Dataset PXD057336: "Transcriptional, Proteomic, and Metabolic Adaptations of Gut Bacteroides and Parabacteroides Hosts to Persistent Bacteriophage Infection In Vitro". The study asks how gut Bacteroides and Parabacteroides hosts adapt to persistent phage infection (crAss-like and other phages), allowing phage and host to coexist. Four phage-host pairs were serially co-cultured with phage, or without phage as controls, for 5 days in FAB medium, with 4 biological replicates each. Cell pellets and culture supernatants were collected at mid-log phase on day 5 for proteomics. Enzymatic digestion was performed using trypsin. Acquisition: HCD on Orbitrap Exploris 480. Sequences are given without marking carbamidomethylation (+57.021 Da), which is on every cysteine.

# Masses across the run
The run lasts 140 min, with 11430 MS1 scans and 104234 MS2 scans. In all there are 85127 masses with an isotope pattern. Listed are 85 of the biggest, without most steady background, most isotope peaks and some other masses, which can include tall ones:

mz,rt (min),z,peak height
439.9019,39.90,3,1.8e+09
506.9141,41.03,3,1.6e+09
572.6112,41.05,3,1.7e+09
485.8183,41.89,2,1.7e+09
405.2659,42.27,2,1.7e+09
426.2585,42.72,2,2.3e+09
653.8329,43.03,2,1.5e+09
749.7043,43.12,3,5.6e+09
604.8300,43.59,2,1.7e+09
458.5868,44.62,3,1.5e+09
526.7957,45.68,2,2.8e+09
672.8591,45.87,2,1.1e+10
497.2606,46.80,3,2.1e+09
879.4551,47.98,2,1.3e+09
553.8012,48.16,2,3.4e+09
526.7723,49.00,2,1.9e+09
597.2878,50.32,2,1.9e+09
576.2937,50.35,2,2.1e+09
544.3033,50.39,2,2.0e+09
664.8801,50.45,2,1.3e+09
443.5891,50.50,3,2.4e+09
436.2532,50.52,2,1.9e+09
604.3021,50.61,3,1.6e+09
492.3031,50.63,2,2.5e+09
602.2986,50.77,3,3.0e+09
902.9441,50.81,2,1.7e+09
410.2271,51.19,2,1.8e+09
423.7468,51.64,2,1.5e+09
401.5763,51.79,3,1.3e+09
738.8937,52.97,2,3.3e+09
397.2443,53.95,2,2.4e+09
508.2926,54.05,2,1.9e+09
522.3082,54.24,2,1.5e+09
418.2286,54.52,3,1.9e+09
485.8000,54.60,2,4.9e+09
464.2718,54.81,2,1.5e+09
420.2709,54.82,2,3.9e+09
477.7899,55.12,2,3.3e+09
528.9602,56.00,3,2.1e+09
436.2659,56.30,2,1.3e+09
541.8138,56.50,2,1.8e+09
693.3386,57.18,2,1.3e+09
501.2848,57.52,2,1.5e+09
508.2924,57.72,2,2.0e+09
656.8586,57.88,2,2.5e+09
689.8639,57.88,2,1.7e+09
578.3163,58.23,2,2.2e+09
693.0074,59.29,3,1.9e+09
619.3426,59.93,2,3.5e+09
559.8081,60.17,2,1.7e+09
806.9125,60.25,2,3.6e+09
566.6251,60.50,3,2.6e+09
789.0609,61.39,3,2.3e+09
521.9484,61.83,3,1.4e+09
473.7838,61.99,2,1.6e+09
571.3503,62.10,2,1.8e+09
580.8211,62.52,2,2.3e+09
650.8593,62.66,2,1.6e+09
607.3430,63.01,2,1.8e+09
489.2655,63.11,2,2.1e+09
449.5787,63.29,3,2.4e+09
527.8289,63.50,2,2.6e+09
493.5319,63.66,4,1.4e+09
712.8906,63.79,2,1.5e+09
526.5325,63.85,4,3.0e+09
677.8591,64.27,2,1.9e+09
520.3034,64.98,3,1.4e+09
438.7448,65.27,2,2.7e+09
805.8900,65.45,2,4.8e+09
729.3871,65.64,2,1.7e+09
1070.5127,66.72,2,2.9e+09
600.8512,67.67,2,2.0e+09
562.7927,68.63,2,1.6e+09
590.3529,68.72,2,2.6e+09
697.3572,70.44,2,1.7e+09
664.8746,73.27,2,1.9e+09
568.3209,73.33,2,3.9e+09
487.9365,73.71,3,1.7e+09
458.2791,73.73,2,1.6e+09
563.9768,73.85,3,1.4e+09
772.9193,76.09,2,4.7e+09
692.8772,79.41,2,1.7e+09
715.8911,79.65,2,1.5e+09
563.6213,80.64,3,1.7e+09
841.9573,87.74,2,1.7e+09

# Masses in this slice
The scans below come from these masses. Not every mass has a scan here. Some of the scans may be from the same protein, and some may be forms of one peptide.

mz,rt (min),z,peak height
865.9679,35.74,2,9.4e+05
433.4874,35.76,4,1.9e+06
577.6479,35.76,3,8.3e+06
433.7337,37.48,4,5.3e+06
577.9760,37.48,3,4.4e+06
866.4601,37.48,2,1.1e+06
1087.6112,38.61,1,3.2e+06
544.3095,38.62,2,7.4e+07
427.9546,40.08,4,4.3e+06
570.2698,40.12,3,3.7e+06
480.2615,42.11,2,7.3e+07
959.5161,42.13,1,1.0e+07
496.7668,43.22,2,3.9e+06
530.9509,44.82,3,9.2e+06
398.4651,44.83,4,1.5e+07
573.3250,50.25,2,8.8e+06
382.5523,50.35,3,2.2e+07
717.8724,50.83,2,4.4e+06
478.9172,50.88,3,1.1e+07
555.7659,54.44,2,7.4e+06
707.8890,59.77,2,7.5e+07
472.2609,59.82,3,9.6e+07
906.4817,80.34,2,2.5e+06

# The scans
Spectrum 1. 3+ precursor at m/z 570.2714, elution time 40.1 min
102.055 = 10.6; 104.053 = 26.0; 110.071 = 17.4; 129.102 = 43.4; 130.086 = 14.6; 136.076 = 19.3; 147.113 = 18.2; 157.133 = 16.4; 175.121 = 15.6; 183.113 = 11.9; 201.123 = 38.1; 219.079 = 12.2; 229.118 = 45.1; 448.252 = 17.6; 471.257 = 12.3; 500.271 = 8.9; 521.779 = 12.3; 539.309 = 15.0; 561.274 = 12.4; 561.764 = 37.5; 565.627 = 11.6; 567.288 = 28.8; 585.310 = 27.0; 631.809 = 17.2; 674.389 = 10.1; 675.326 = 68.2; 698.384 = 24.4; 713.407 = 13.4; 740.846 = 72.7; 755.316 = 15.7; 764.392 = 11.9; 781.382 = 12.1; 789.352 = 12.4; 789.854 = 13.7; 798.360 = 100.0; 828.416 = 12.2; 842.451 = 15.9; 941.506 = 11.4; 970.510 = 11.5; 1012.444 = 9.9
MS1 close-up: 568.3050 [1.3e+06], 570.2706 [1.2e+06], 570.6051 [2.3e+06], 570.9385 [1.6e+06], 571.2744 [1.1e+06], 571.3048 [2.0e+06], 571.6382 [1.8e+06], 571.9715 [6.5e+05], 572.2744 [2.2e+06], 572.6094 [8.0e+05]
Rank 1: IDMSEYQEKHSVSR
Estimated probability: 99%
Explained peaks:
798.360  y13^2
740.846  y12^2
675.326  y11^2
229.118  b2
201.123  a2
567.288  y9^2
585.310  y5
104.053  Imm-M
136.076  Imm-Y
448.252  y4
110.071  Imm-H
631.809  y10^2
842.451  y7
175.121  y1
789.854  y13-NH3^2
713.407  y6
789.352  y13-H2O^2
219.079  MS internal
970.510  y8
102.055  Imm-E

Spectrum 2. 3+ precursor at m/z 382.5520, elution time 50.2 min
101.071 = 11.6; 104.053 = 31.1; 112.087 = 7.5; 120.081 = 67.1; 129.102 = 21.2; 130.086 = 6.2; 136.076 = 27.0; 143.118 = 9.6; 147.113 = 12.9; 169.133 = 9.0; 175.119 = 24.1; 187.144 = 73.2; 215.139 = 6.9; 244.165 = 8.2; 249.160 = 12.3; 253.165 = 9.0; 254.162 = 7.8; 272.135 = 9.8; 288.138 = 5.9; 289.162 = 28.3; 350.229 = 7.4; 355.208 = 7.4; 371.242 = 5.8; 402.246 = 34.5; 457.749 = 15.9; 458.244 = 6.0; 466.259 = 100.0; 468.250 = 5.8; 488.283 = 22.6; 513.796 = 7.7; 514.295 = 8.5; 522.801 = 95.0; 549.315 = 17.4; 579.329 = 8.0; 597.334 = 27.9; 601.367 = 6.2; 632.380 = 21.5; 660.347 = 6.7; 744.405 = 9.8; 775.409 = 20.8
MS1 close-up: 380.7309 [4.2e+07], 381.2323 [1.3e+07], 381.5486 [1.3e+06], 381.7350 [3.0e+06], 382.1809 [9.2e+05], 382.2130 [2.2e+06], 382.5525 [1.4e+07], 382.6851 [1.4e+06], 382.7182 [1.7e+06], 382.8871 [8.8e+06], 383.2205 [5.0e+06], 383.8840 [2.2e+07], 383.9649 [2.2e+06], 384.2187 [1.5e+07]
Rank 1: TIRPEFLNR
Estimated probability: 99%
Explained peaks:
466.259  y7^2
522.801  y8^2
187.144  a2
120.081  Imm-F
402.246  y3
289.162  y2
597.334  b5
175.119  y1
775.409  y6
549.315  y4
457.749  y7-NH3^2
744.405  b6
272.135  y2-NH3
514.295  y8-H2O^2 isotope
579.329  b5-H2O
254.162  RP internal
513.796  y8-H2O^2
112.087  Imm-R-NH3
215.139  b2
660.347  y5-H2O
371.242  b3

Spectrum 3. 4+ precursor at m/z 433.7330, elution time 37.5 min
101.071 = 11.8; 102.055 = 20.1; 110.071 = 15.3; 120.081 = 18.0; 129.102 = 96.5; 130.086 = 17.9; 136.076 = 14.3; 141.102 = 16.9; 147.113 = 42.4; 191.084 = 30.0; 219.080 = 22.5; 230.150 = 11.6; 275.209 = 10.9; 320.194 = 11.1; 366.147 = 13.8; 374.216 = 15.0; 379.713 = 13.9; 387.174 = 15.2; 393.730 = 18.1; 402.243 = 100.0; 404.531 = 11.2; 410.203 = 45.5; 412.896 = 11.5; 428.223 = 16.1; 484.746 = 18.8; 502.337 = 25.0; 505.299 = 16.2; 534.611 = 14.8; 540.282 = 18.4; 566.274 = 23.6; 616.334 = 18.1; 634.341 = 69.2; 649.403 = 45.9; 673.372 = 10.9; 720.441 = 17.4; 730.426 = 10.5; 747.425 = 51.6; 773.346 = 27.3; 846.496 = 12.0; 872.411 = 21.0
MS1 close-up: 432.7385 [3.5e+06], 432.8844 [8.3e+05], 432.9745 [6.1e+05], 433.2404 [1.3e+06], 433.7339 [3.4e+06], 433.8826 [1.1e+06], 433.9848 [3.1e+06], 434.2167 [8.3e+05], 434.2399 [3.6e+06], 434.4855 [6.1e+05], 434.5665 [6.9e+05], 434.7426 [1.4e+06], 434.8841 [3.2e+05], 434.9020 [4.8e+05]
Rank 1: LN[Deamidated]GTNKEQVIEETKK
Estimated probability: 95%
Explained peaks:
129.102  y1-H2O
634.341  y5
747.425  y6
147.113  y1
102.055  Imm-E
540.282  y14^3
616.334  y5-H2O
130.086  y1-NH3
505.299  y4
374.216  y6^2
846.496  y7
101.071  Imm-Q
275.209  y2
673.372  y11^2

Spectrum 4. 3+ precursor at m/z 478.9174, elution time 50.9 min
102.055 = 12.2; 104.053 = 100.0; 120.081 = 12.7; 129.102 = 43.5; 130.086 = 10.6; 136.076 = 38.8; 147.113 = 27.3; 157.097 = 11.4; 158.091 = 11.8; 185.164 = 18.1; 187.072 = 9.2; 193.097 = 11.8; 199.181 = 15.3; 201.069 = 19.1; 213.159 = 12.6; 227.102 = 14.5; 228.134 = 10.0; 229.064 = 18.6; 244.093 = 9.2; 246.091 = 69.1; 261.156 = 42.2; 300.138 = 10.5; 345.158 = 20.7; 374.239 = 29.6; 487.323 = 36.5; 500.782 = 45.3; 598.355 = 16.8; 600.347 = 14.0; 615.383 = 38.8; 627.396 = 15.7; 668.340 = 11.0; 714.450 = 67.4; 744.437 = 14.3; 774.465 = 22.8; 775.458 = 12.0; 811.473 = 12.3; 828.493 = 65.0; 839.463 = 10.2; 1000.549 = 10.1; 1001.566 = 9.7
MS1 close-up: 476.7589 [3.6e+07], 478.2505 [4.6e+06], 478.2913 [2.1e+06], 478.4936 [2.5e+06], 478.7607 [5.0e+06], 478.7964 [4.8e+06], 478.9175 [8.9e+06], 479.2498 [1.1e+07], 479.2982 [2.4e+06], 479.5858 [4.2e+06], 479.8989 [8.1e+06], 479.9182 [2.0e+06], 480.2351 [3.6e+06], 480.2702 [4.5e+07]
Rank 1: VGYDPEFGARPVK
Estimated probability: 99%
Explained peaks:
500.782  y9^2
129.102  a2
136.076  Imm-Y
147.113  y1
774.465  y7
627.396  y6
120.081  Imm-F
102.055  Imm-E
157.097  b2
668.340  y12^2
130.086  y1-NH3
1000.549  y9

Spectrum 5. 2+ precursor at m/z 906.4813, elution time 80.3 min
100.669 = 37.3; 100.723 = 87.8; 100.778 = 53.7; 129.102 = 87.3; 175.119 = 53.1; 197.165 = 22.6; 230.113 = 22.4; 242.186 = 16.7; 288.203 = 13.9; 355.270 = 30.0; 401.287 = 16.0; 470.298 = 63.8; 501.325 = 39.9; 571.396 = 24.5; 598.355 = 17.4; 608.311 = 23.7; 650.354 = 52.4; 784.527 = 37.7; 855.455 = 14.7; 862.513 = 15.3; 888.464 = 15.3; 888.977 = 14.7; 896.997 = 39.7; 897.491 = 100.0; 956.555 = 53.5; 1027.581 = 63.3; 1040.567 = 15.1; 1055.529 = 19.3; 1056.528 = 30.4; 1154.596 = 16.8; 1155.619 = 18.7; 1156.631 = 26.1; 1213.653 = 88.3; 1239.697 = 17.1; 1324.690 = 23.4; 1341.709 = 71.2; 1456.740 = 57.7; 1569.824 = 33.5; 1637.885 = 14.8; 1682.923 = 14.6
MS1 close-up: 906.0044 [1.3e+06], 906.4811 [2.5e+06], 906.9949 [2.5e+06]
Rank 1: VIGQDEAIEAVADAVRR
Estimated probability: 60%
Also possible: none of these, probability 40%
Explained peaks:
897.491  prec-H2O^2
175.119  y1
650.354  y12^2
501.325  y4
242.186  a3
Likely interfering peptide: KLLDQGEAGDNVGLLLR (2+, m/z 906.00): y2 288.203, b3 355.270, y3 401.287, b4 470.298, y5 571.396, b5 598.355, b8 855.455, y9 956.555, y11 1156.631, y12 1213.653, y13 1341.709, y14 1456.740, y15 1569.824

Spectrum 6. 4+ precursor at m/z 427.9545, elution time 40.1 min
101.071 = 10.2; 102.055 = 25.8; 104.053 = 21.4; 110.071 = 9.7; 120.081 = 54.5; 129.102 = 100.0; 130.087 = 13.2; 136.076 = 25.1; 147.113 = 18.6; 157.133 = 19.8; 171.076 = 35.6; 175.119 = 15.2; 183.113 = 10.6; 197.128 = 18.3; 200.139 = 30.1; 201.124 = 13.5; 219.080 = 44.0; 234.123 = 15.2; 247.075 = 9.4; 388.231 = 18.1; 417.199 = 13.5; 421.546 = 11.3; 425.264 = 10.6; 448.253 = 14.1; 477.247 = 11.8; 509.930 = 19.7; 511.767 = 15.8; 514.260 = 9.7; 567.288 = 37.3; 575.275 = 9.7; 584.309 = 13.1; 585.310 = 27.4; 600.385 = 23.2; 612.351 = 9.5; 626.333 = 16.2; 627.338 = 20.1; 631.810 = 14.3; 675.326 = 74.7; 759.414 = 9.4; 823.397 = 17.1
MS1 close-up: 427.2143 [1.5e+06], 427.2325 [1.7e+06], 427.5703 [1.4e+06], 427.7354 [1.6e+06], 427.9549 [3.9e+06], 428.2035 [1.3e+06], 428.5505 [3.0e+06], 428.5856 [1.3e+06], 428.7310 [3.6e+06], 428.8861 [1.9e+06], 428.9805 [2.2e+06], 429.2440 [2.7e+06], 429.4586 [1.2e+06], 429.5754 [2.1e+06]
Same neutral mass as scan 1, in a different charge state and at about the same time. Recurring here: scan 1's y1, y4, y5, y9^2, y10^2 and y11^2.
Rank 1: IDMSEYQEKHSVSR
Estimated probability: 90%
Explained peaks:
675.326  y11^2
567.288  y9^2
585.310  y5
102.055  Imm-E
136.076  Imm-Y
104.053  Imm-M
175.119  y1
631.810  y10^2
448.253  y4
201.124  a2
477.247  y8-NH3^2
421.546  y10^3
101.071  Imm-Q
110.071  Imm-H

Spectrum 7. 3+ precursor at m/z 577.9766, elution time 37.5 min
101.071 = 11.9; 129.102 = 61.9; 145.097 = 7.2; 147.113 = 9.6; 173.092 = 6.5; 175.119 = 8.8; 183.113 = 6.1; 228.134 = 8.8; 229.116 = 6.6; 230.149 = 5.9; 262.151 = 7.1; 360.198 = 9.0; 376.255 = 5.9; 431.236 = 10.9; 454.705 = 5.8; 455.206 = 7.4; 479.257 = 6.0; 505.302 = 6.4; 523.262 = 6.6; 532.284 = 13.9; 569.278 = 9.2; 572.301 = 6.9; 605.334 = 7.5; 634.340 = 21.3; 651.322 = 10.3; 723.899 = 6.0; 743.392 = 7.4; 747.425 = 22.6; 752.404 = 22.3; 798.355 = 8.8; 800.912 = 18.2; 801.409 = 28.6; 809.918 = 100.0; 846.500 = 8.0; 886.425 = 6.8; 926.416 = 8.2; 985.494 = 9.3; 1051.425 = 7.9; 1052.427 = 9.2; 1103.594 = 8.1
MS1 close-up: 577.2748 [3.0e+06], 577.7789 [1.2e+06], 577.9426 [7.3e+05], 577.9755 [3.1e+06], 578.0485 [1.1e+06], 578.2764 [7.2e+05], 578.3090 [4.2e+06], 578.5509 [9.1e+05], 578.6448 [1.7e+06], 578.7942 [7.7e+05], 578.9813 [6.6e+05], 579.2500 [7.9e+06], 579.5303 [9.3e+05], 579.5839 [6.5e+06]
Same neutral mass as scan 3, in a different charge state and at about the same time. The peaks in common include scan 3's y1, y4, y5, y6 and y7.
Rank 1: LN[Deamidated]GTNKEQVIEETKK
Estimated probability: 99%
Explained peaks:
809.918  y14^2
129.102  y1-H2O
801.409  y14-NH3^2
747.425  y6
752.404  y13^2
634.340  y5
800.912  y14-H2O^2
101.071  Imm-Q
147.113  y1
985.494  b9
228.134  QV internal
1103.594  y9
846.500  y7
743.392  y13-H2O^2
572.301  prec-NH3^3
886.425  b8
229.116  b2
505.302  y4
723.899  y12^2
376.255  y3
230.149  TK internal

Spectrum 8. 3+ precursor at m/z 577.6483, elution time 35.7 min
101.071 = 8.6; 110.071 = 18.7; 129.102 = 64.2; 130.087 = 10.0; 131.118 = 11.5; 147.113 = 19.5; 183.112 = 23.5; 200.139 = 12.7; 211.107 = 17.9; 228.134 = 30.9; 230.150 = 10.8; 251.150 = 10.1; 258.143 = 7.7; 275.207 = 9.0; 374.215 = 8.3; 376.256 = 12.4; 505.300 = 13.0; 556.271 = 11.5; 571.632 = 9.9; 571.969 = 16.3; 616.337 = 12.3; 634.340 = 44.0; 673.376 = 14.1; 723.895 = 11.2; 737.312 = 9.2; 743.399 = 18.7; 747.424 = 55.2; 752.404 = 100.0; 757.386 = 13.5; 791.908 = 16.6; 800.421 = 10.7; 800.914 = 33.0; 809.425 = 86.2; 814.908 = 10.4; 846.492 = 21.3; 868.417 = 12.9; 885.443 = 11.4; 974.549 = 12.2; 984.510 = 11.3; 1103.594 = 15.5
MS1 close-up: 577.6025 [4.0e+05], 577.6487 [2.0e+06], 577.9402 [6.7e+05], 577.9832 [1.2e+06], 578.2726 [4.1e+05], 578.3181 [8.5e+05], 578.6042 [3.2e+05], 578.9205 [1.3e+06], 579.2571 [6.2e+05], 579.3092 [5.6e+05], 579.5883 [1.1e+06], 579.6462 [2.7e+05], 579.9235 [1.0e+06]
Compared with scan 3, the neutral mass is about 0.98 Da lighter. Shared peaks include that scan's y1, y2, y4, y5, y6, y6^2, y7 and y11^2.
Rank 1: LNGTNKEQVIEETKK
Estimated probability: 99%
Explained peaks:
752.404  y13^2
809.425  y14^2
129.102  y1-H2O
747.424  y6
634.340  y5
800.914  y14-NH3^2
228.134  b2
846.492  y7
147.113  y1
743.399  y13-H2O^2
211.107  b2-NH3
571.969  prec-NH3^3
1103.594  y9
673.376  y11^2
757.386  b7
505.300  y4
868.417  b8-NH3
200.139  a2
376.256  y3
974.549  y8
885.443  b8
984.510  b9
723.895  y12^2
230.150  TK internal
800.421  y14-H2O^2
130.087  y1-NH3
275.207  y2
101.071  Imm-Q
374.215  y6^2
258.143  KE internal

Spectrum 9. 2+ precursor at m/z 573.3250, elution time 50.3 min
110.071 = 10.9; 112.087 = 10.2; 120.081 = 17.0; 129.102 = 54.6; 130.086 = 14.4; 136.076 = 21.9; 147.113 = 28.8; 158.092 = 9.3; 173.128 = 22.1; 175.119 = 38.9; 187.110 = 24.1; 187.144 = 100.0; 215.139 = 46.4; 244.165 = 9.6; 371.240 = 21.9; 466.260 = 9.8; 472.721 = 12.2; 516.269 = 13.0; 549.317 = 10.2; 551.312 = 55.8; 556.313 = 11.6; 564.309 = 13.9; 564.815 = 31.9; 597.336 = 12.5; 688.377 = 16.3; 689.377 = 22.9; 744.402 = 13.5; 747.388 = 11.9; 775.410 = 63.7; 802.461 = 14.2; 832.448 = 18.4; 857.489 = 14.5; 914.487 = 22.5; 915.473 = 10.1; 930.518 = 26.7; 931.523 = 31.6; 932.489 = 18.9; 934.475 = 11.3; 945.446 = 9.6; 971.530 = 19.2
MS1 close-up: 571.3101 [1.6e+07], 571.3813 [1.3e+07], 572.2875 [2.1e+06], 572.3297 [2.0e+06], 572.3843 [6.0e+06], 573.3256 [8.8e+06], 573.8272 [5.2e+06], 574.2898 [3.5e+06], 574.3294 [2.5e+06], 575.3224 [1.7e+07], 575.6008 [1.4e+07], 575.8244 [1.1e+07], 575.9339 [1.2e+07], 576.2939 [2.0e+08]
Same neutral mass as scan 2, in a different charge state and at about the same time. Recurring here: that scan's b2, b3, b5, b6, y1, y4, y6 and y7^2.
Rank 1: TIRPEFLNR
Estimated probability: 99%
Explained peaks:
187.144  a2
775.410  y6
215.139  b2
175.119  y1
564.815  prec-NH3^2
914.487  y7-NH3
371.240  b3
971.530  b8
120.081  Imm-F
857.489  b7
744.402  b6
597.336  b5
549.317  y4
112.087  Imm-R-NH3
466.260  y7^2
158.092  y1-NH3

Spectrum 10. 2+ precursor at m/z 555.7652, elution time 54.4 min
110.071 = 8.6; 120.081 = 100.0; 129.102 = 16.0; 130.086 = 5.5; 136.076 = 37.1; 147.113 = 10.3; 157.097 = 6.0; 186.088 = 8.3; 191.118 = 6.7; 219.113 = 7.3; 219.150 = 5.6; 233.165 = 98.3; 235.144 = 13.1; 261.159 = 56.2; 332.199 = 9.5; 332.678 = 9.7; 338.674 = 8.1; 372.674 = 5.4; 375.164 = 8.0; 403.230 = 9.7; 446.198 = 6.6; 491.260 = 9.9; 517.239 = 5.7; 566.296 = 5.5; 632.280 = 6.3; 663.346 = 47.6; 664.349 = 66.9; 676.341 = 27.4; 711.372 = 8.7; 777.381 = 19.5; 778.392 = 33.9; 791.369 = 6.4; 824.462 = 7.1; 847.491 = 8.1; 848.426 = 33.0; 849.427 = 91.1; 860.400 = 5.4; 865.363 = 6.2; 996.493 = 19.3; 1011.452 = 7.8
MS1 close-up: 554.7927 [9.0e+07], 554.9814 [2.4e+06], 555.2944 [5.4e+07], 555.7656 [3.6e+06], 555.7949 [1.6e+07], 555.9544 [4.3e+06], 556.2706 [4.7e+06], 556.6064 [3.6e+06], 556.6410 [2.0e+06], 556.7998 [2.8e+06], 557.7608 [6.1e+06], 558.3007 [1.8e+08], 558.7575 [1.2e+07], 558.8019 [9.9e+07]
Against scan 4, this peptide measures about 324.21 Da lighter. The peaks in common include that scan's b2. Shifted by that mass, divided by the ion's charge: that scan's y9 to 676.341 (y6 here), y9^2 to 338.674 (y6^2 here).
Rank 1: VGYDPEFGAR
Estimated probability: 85%
Also possible: none of these, probability 15%
Explained peaks:
120.081  Imm-F
136.076  Imm-Y
676.341  y6
129.102  a2
338.674  y6^2
1011.452  y9
791.369  y7
157.097  b2

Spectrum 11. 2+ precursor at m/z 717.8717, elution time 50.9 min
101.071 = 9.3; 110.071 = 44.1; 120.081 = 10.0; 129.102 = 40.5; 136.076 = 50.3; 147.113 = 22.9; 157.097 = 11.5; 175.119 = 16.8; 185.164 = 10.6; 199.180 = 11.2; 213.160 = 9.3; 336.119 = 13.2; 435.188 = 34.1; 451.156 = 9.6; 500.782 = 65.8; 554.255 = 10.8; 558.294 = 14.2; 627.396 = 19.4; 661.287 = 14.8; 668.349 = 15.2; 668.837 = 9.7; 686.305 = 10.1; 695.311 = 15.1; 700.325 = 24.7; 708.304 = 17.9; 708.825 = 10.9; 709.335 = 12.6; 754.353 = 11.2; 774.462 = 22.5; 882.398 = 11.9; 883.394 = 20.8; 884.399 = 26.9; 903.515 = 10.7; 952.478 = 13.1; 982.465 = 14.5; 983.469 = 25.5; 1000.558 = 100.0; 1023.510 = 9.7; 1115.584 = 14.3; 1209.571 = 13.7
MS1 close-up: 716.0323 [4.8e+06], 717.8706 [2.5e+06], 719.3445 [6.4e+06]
Same neutral mass as scan 4, in a different charge state and at about the same time. Shared peaks include scan 4's b2, y1, y6, y7, y9 and y9^2.
Rank 1: VGYDPEFGARPVK
Estimated probability: 99%
Explained peaks:
1000.558  y9
500.782  y9^2
136.076  Imm-Y
129.102  a2
435.188  b4
147.113  y1
774.462  y7
627.396  y6
661.287  b6
1115.584  y10
558.294  y10^2
336.119  GYD internal
157.097  b2
903.515  y8
120.081  Imm-F

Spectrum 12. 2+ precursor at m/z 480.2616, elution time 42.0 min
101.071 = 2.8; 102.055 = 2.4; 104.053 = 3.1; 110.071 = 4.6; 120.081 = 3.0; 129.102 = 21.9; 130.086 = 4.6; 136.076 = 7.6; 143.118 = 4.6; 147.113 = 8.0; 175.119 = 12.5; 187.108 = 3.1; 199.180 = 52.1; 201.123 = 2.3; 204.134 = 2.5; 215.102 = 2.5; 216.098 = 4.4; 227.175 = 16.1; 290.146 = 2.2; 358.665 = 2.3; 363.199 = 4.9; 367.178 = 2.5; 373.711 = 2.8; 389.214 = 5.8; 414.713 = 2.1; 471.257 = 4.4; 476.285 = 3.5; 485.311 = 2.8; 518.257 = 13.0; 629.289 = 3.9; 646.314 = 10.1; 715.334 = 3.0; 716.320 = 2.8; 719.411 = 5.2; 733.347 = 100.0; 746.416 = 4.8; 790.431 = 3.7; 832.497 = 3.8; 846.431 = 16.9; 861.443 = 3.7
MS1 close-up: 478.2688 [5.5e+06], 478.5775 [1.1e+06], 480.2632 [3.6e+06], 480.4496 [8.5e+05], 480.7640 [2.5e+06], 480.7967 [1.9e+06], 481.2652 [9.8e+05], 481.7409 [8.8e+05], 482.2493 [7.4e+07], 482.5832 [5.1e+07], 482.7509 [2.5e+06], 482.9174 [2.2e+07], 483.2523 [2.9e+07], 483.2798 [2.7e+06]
Rank 1: LLSQEVDR
Estimated probability: 99%
Explained peaks:
733.347  y6
199.180  a2
846.431  y7
227.175  b2
518.257  y4
175.119  y1
646.314  y5
389.214  y3
216.098  SQ internal
471.257  prec-H2O^2
629.289  y5-NH3
187.108  VD-CO internal
715.334  y6-H2O
716.320  y6-NH3
101.071  Imm-Q
215.102  VD internal
367.178  y6^2
102.055  Imm-E
358.665  y6-NH3^2
201.123  LS internal
290.146  y2
414.713  y7-H2O^2
Likely interfering peptide: KLAYPIQK (2+, m/z 480.80): y1 147.113, b4 476.285, y4 485.311, y6 719.411, y7 832.497

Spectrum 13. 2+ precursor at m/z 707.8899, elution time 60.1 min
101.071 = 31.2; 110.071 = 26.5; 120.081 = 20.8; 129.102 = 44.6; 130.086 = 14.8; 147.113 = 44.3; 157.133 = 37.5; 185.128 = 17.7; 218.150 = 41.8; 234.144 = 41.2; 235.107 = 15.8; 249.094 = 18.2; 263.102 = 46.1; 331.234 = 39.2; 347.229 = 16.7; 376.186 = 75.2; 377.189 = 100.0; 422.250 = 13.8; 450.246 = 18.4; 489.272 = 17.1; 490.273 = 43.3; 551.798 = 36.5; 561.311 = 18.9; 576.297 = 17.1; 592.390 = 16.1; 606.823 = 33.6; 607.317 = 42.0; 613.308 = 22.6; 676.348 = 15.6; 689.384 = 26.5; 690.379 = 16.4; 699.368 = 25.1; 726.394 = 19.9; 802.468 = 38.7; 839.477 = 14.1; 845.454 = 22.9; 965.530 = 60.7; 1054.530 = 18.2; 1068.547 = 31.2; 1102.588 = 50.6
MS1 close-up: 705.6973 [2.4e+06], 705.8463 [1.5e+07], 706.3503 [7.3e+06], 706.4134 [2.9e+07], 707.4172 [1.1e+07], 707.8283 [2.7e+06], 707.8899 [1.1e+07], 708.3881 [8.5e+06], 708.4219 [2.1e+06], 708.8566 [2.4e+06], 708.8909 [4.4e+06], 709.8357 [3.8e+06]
Rank 1: AIQHYLLNDLSK
Estimated probability: 99%
Explained peaks:
965.530  y8
1102.588  y9
129.102  y1-H2O
147.113  y1
607.317  y10-NH3^2
234.144  y2
802.468  y7
157.133  a2
551.798  y9^2
606.823  y10-H2O^2
1068.547  b9
101.071  Imm-Q
110.071  Imm-H
689.384  y6
699.368  prec-NH3^2
613.308  b5
726.394  b6
450.246  b4
185.128  b2
576.297  y5
347.229  y3
130.086  y1-NH3
839.477  b7
422.250  a4

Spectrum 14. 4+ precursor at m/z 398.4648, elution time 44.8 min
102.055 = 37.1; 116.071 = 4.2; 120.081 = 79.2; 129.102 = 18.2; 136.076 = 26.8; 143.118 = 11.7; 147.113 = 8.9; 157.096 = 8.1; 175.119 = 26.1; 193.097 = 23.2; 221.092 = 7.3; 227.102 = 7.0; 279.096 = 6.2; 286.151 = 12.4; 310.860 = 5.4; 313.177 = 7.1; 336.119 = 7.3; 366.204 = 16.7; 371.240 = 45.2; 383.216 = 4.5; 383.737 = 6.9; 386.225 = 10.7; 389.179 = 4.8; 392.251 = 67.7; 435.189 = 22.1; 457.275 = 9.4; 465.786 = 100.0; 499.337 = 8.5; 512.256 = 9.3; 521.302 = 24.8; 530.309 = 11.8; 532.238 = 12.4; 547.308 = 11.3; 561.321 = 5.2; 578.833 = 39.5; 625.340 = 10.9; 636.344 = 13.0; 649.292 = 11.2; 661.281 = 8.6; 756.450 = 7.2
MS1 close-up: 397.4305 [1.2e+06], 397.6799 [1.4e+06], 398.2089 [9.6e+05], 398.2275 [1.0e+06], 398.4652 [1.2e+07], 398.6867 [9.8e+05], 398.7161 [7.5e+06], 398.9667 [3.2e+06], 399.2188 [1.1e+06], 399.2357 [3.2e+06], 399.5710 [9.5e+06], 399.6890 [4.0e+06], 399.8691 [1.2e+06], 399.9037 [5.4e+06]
Against scan 11, this peptide measures about 156.10 Da heavier. The peaks in common include that scan's b2, b4 and b6. Moved by the same mass, divided by the ion's charge: that scan's y9^2 to 578.833 (y10^2 here), y10^2 to 636.344 (y11^2 here).
Rank 1: VGYDPEFGARPVKR
Estimated probability: 99%
Explained peaks:
465.786  y8^2
120.081  Imm-F
392.251  y7^2
578.833  y10^2
102.055  Imm-E
136.076  Imm-Y
175.119  y1
521.302  y9-H2O^2
193.097  GY-CO internal
435.189  b4
129.102  a2
636.344  y11^2
532.238  b5
530.309  y9^2
386.225  y10^3
457.275  y8-NH3^2
661.281  b6
499.337  y4
157.096  b2
336.119  GYD internal
221.092  GY internal
227.102  PE internal
383.737  y7-NH3^2
279.096  YD internal
310.860  y8^3

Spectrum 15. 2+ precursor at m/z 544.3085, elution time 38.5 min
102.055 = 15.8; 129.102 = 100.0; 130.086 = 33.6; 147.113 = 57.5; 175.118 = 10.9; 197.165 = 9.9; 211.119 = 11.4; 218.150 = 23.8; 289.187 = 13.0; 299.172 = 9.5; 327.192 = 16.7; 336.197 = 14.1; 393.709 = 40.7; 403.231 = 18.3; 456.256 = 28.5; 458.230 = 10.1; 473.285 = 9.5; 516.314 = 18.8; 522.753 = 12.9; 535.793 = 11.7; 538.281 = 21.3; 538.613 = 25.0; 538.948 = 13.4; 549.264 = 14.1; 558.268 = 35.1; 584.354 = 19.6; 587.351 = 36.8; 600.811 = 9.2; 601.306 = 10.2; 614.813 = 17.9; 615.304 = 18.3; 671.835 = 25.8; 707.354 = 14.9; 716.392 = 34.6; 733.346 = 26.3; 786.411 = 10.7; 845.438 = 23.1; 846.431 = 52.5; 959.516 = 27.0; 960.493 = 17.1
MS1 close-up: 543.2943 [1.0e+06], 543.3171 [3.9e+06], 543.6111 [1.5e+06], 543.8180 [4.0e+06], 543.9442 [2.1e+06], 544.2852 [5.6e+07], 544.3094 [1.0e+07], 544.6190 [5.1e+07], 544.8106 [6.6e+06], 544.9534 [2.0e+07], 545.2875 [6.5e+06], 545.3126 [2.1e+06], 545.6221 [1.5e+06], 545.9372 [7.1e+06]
Against scan 12, this peptide measures about 128.09 Da heavier. The peaks in common include that scan's y1, y6 and y7.
Rank 1: KLLSQEVDR
Estimated probability: 90%
Explained peaks:
846.431  y7
959.516  y8
733.346  y6
102.055  Imm-E
535.793  prec-NH3^2
175.118  y1
Likely interfering peptide: ARLDKSDEEAINAAK (3+, m/z 544.28): y1 147.113, y2 218.150, y3 289.187, y4 403.231, b4 456.256, y5 516.314, b5 584.354, y6 587.351, y7 716.392, b7 786.411, y8 845.438

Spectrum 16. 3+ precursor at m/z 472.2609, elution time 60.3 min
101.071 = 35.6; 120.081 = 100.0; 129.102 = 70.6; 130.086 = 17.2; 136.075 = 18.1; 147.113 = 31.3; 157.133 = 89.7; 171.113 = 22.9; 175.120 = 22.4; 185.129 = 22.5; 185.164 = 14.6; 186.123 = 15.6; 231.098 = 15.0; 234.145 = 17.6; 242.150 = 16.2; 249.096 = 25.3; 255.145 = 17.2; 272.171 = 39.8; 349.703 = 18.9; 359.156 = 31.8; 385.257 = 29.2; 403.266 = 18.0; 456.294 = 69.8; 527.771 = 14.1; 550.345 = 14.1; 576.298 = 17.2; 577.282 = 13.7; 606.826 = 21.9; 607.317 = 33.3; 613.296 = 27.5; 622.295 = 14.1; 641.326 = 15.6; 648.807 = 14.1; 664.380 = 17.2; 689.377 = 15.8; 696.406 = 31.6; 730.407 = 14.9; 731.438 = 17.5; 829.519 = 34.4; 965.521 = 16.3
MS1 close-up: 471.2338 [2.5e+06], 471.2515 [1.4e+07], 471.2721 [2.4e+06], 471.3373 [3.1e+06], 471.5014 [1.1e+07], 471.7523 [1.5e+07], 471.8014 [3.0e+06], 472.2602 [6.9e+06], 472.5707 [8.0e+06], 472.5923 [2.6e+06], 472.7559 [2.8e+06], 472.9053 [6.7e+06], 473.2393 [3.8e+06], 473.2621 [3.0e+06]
Same neutral mass as scan 13, in a different charge state and at about the same time. Recurring here: scan 13's b2, y1, y2, y5, y6 and y8.
Rank 1: AIQHYLLNDLSK
Estimated probability: 99%
Explained peaks:
157.133  a2
129.102  y1-H2O
101.071  Imm-Q
607.317  y10-NH3^2
147.113  y1
185.129  b2
606.826  y10-H2O^2
136.075  Imm-Y
234.145  y2
130.086  y1-NH3
576.298  y5
965.521  y8
689.377  y6

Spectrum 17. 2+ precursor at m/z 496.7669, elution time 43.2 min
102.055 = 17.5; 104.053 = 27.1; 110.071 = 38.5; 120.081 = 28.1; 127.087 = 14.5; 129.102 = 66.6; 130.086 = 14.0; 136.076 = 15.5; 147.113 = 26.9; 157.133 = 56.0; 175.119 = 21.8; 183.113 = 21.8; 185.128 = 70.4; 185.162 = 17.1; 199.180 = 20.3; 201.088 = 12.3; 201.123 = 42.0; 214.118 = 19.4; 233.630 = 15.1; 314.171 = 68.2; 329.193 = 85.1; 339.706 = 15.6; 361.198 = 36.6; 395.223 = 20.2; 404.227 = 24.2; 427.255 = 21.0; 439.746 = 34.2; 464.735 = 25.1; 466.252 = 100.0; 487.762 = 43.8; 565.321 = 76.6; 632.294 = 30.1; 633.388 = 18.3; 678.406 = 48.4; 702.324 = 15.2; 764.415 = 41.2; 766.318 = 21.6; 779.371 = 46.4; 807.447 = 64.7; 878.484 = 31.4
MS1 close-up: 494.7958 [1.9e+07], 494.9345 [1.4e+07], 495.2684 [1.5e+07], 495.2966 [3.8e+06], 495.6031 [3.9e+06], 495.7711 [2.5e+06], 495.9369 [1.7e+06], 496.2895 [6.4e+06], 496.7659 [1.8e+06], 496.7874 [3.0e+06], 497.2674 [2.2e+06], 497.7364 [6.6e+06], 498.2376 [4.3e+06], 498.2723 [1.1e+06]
Rank 1: EVMNMLKK
Estimated probability: 90%
Explained peaks:
129.102  y1-H2O
487.762  prec-H2O^2
201.123  a2
764.415  y6
104.053  Imm-M
147.113  y1
102.055  a1
130.086  y1-NH3
Likely interfering peptide: LAELVHPGR (2+, m/z 496.29): y1 175.119, b2 185.128, b3 314.171, y3 329.193, b4 427.255, y4 466.252, y5 565.321, y6 678.406, y7 807.447, y8 878.484

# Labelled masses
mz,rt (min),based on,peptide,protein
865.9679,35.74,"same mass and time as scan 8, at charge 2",LNGTNKEQVIEETKK,clpB
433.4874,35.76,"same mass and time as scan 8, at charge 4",LNGTNKEQVIEETKK,clpB
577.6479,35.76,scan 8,LNGTNKEQVIEETKK,clpB
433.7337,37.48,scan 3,LN[Deamidated]GTNKEQVIEETKK,clpB
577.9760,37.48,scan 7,LN[Deamidated]GTNKEQVIEETKK,clpB
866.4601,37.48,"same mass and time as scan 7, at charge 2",LN[Deamidated]GTNKEQVIEETKK,clpB
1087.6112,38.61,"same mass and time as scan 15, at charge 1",KLLSQEVDR,clpB
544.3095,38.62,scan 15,KLLSQEVDR,clpB
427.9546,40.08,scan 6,IDMSEYQEKHSVSR,clpB
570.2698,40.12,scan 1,IDMSEYQEKHSVSR,clpB
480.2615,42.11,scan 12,LLSQEVDR,clpB
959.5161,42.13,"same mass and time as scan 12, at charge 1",LLSQEVDR,clpB
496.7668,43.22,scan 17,EVMNMLKK,clpB
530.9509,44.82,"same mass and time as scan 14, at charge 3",VGYDPEFGARPVKR,clpB
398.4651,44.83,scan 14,VGYDPEFGARPVKR,clpB
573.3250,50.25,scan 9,TIRPEFLNR,clpB
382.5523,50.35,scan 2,TIRPEFLNR,clpB
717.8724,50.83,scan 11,VGYDPEFGARPVK,clpB
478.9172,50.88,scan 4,VGYDPEFGARPVK,clpB
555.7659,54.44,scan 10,VGYDPEFGAR,clpB
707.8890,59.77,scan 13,AIQHYLLNDLSK,clpB
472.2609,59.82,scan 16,AIQHYLLNDLSK,clpB
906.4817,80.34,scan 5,VIGQDEAIEAVADAVRR (uncertain),"clpB, if the peptide is right"

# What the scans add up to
- Scans 1, 2, 3, 4, 6, 7, 8, 9, 10, 11, 12, 13, 14, 15, 16 and 17: 10 peptides of Chaperone protein ClpB (clpB, A0A3E4KXN7, Bacteroides intestinalis). These scans cover residues 630-643, 730-761 and 811-845 of its 862 residues. Scan 5 may belong here too.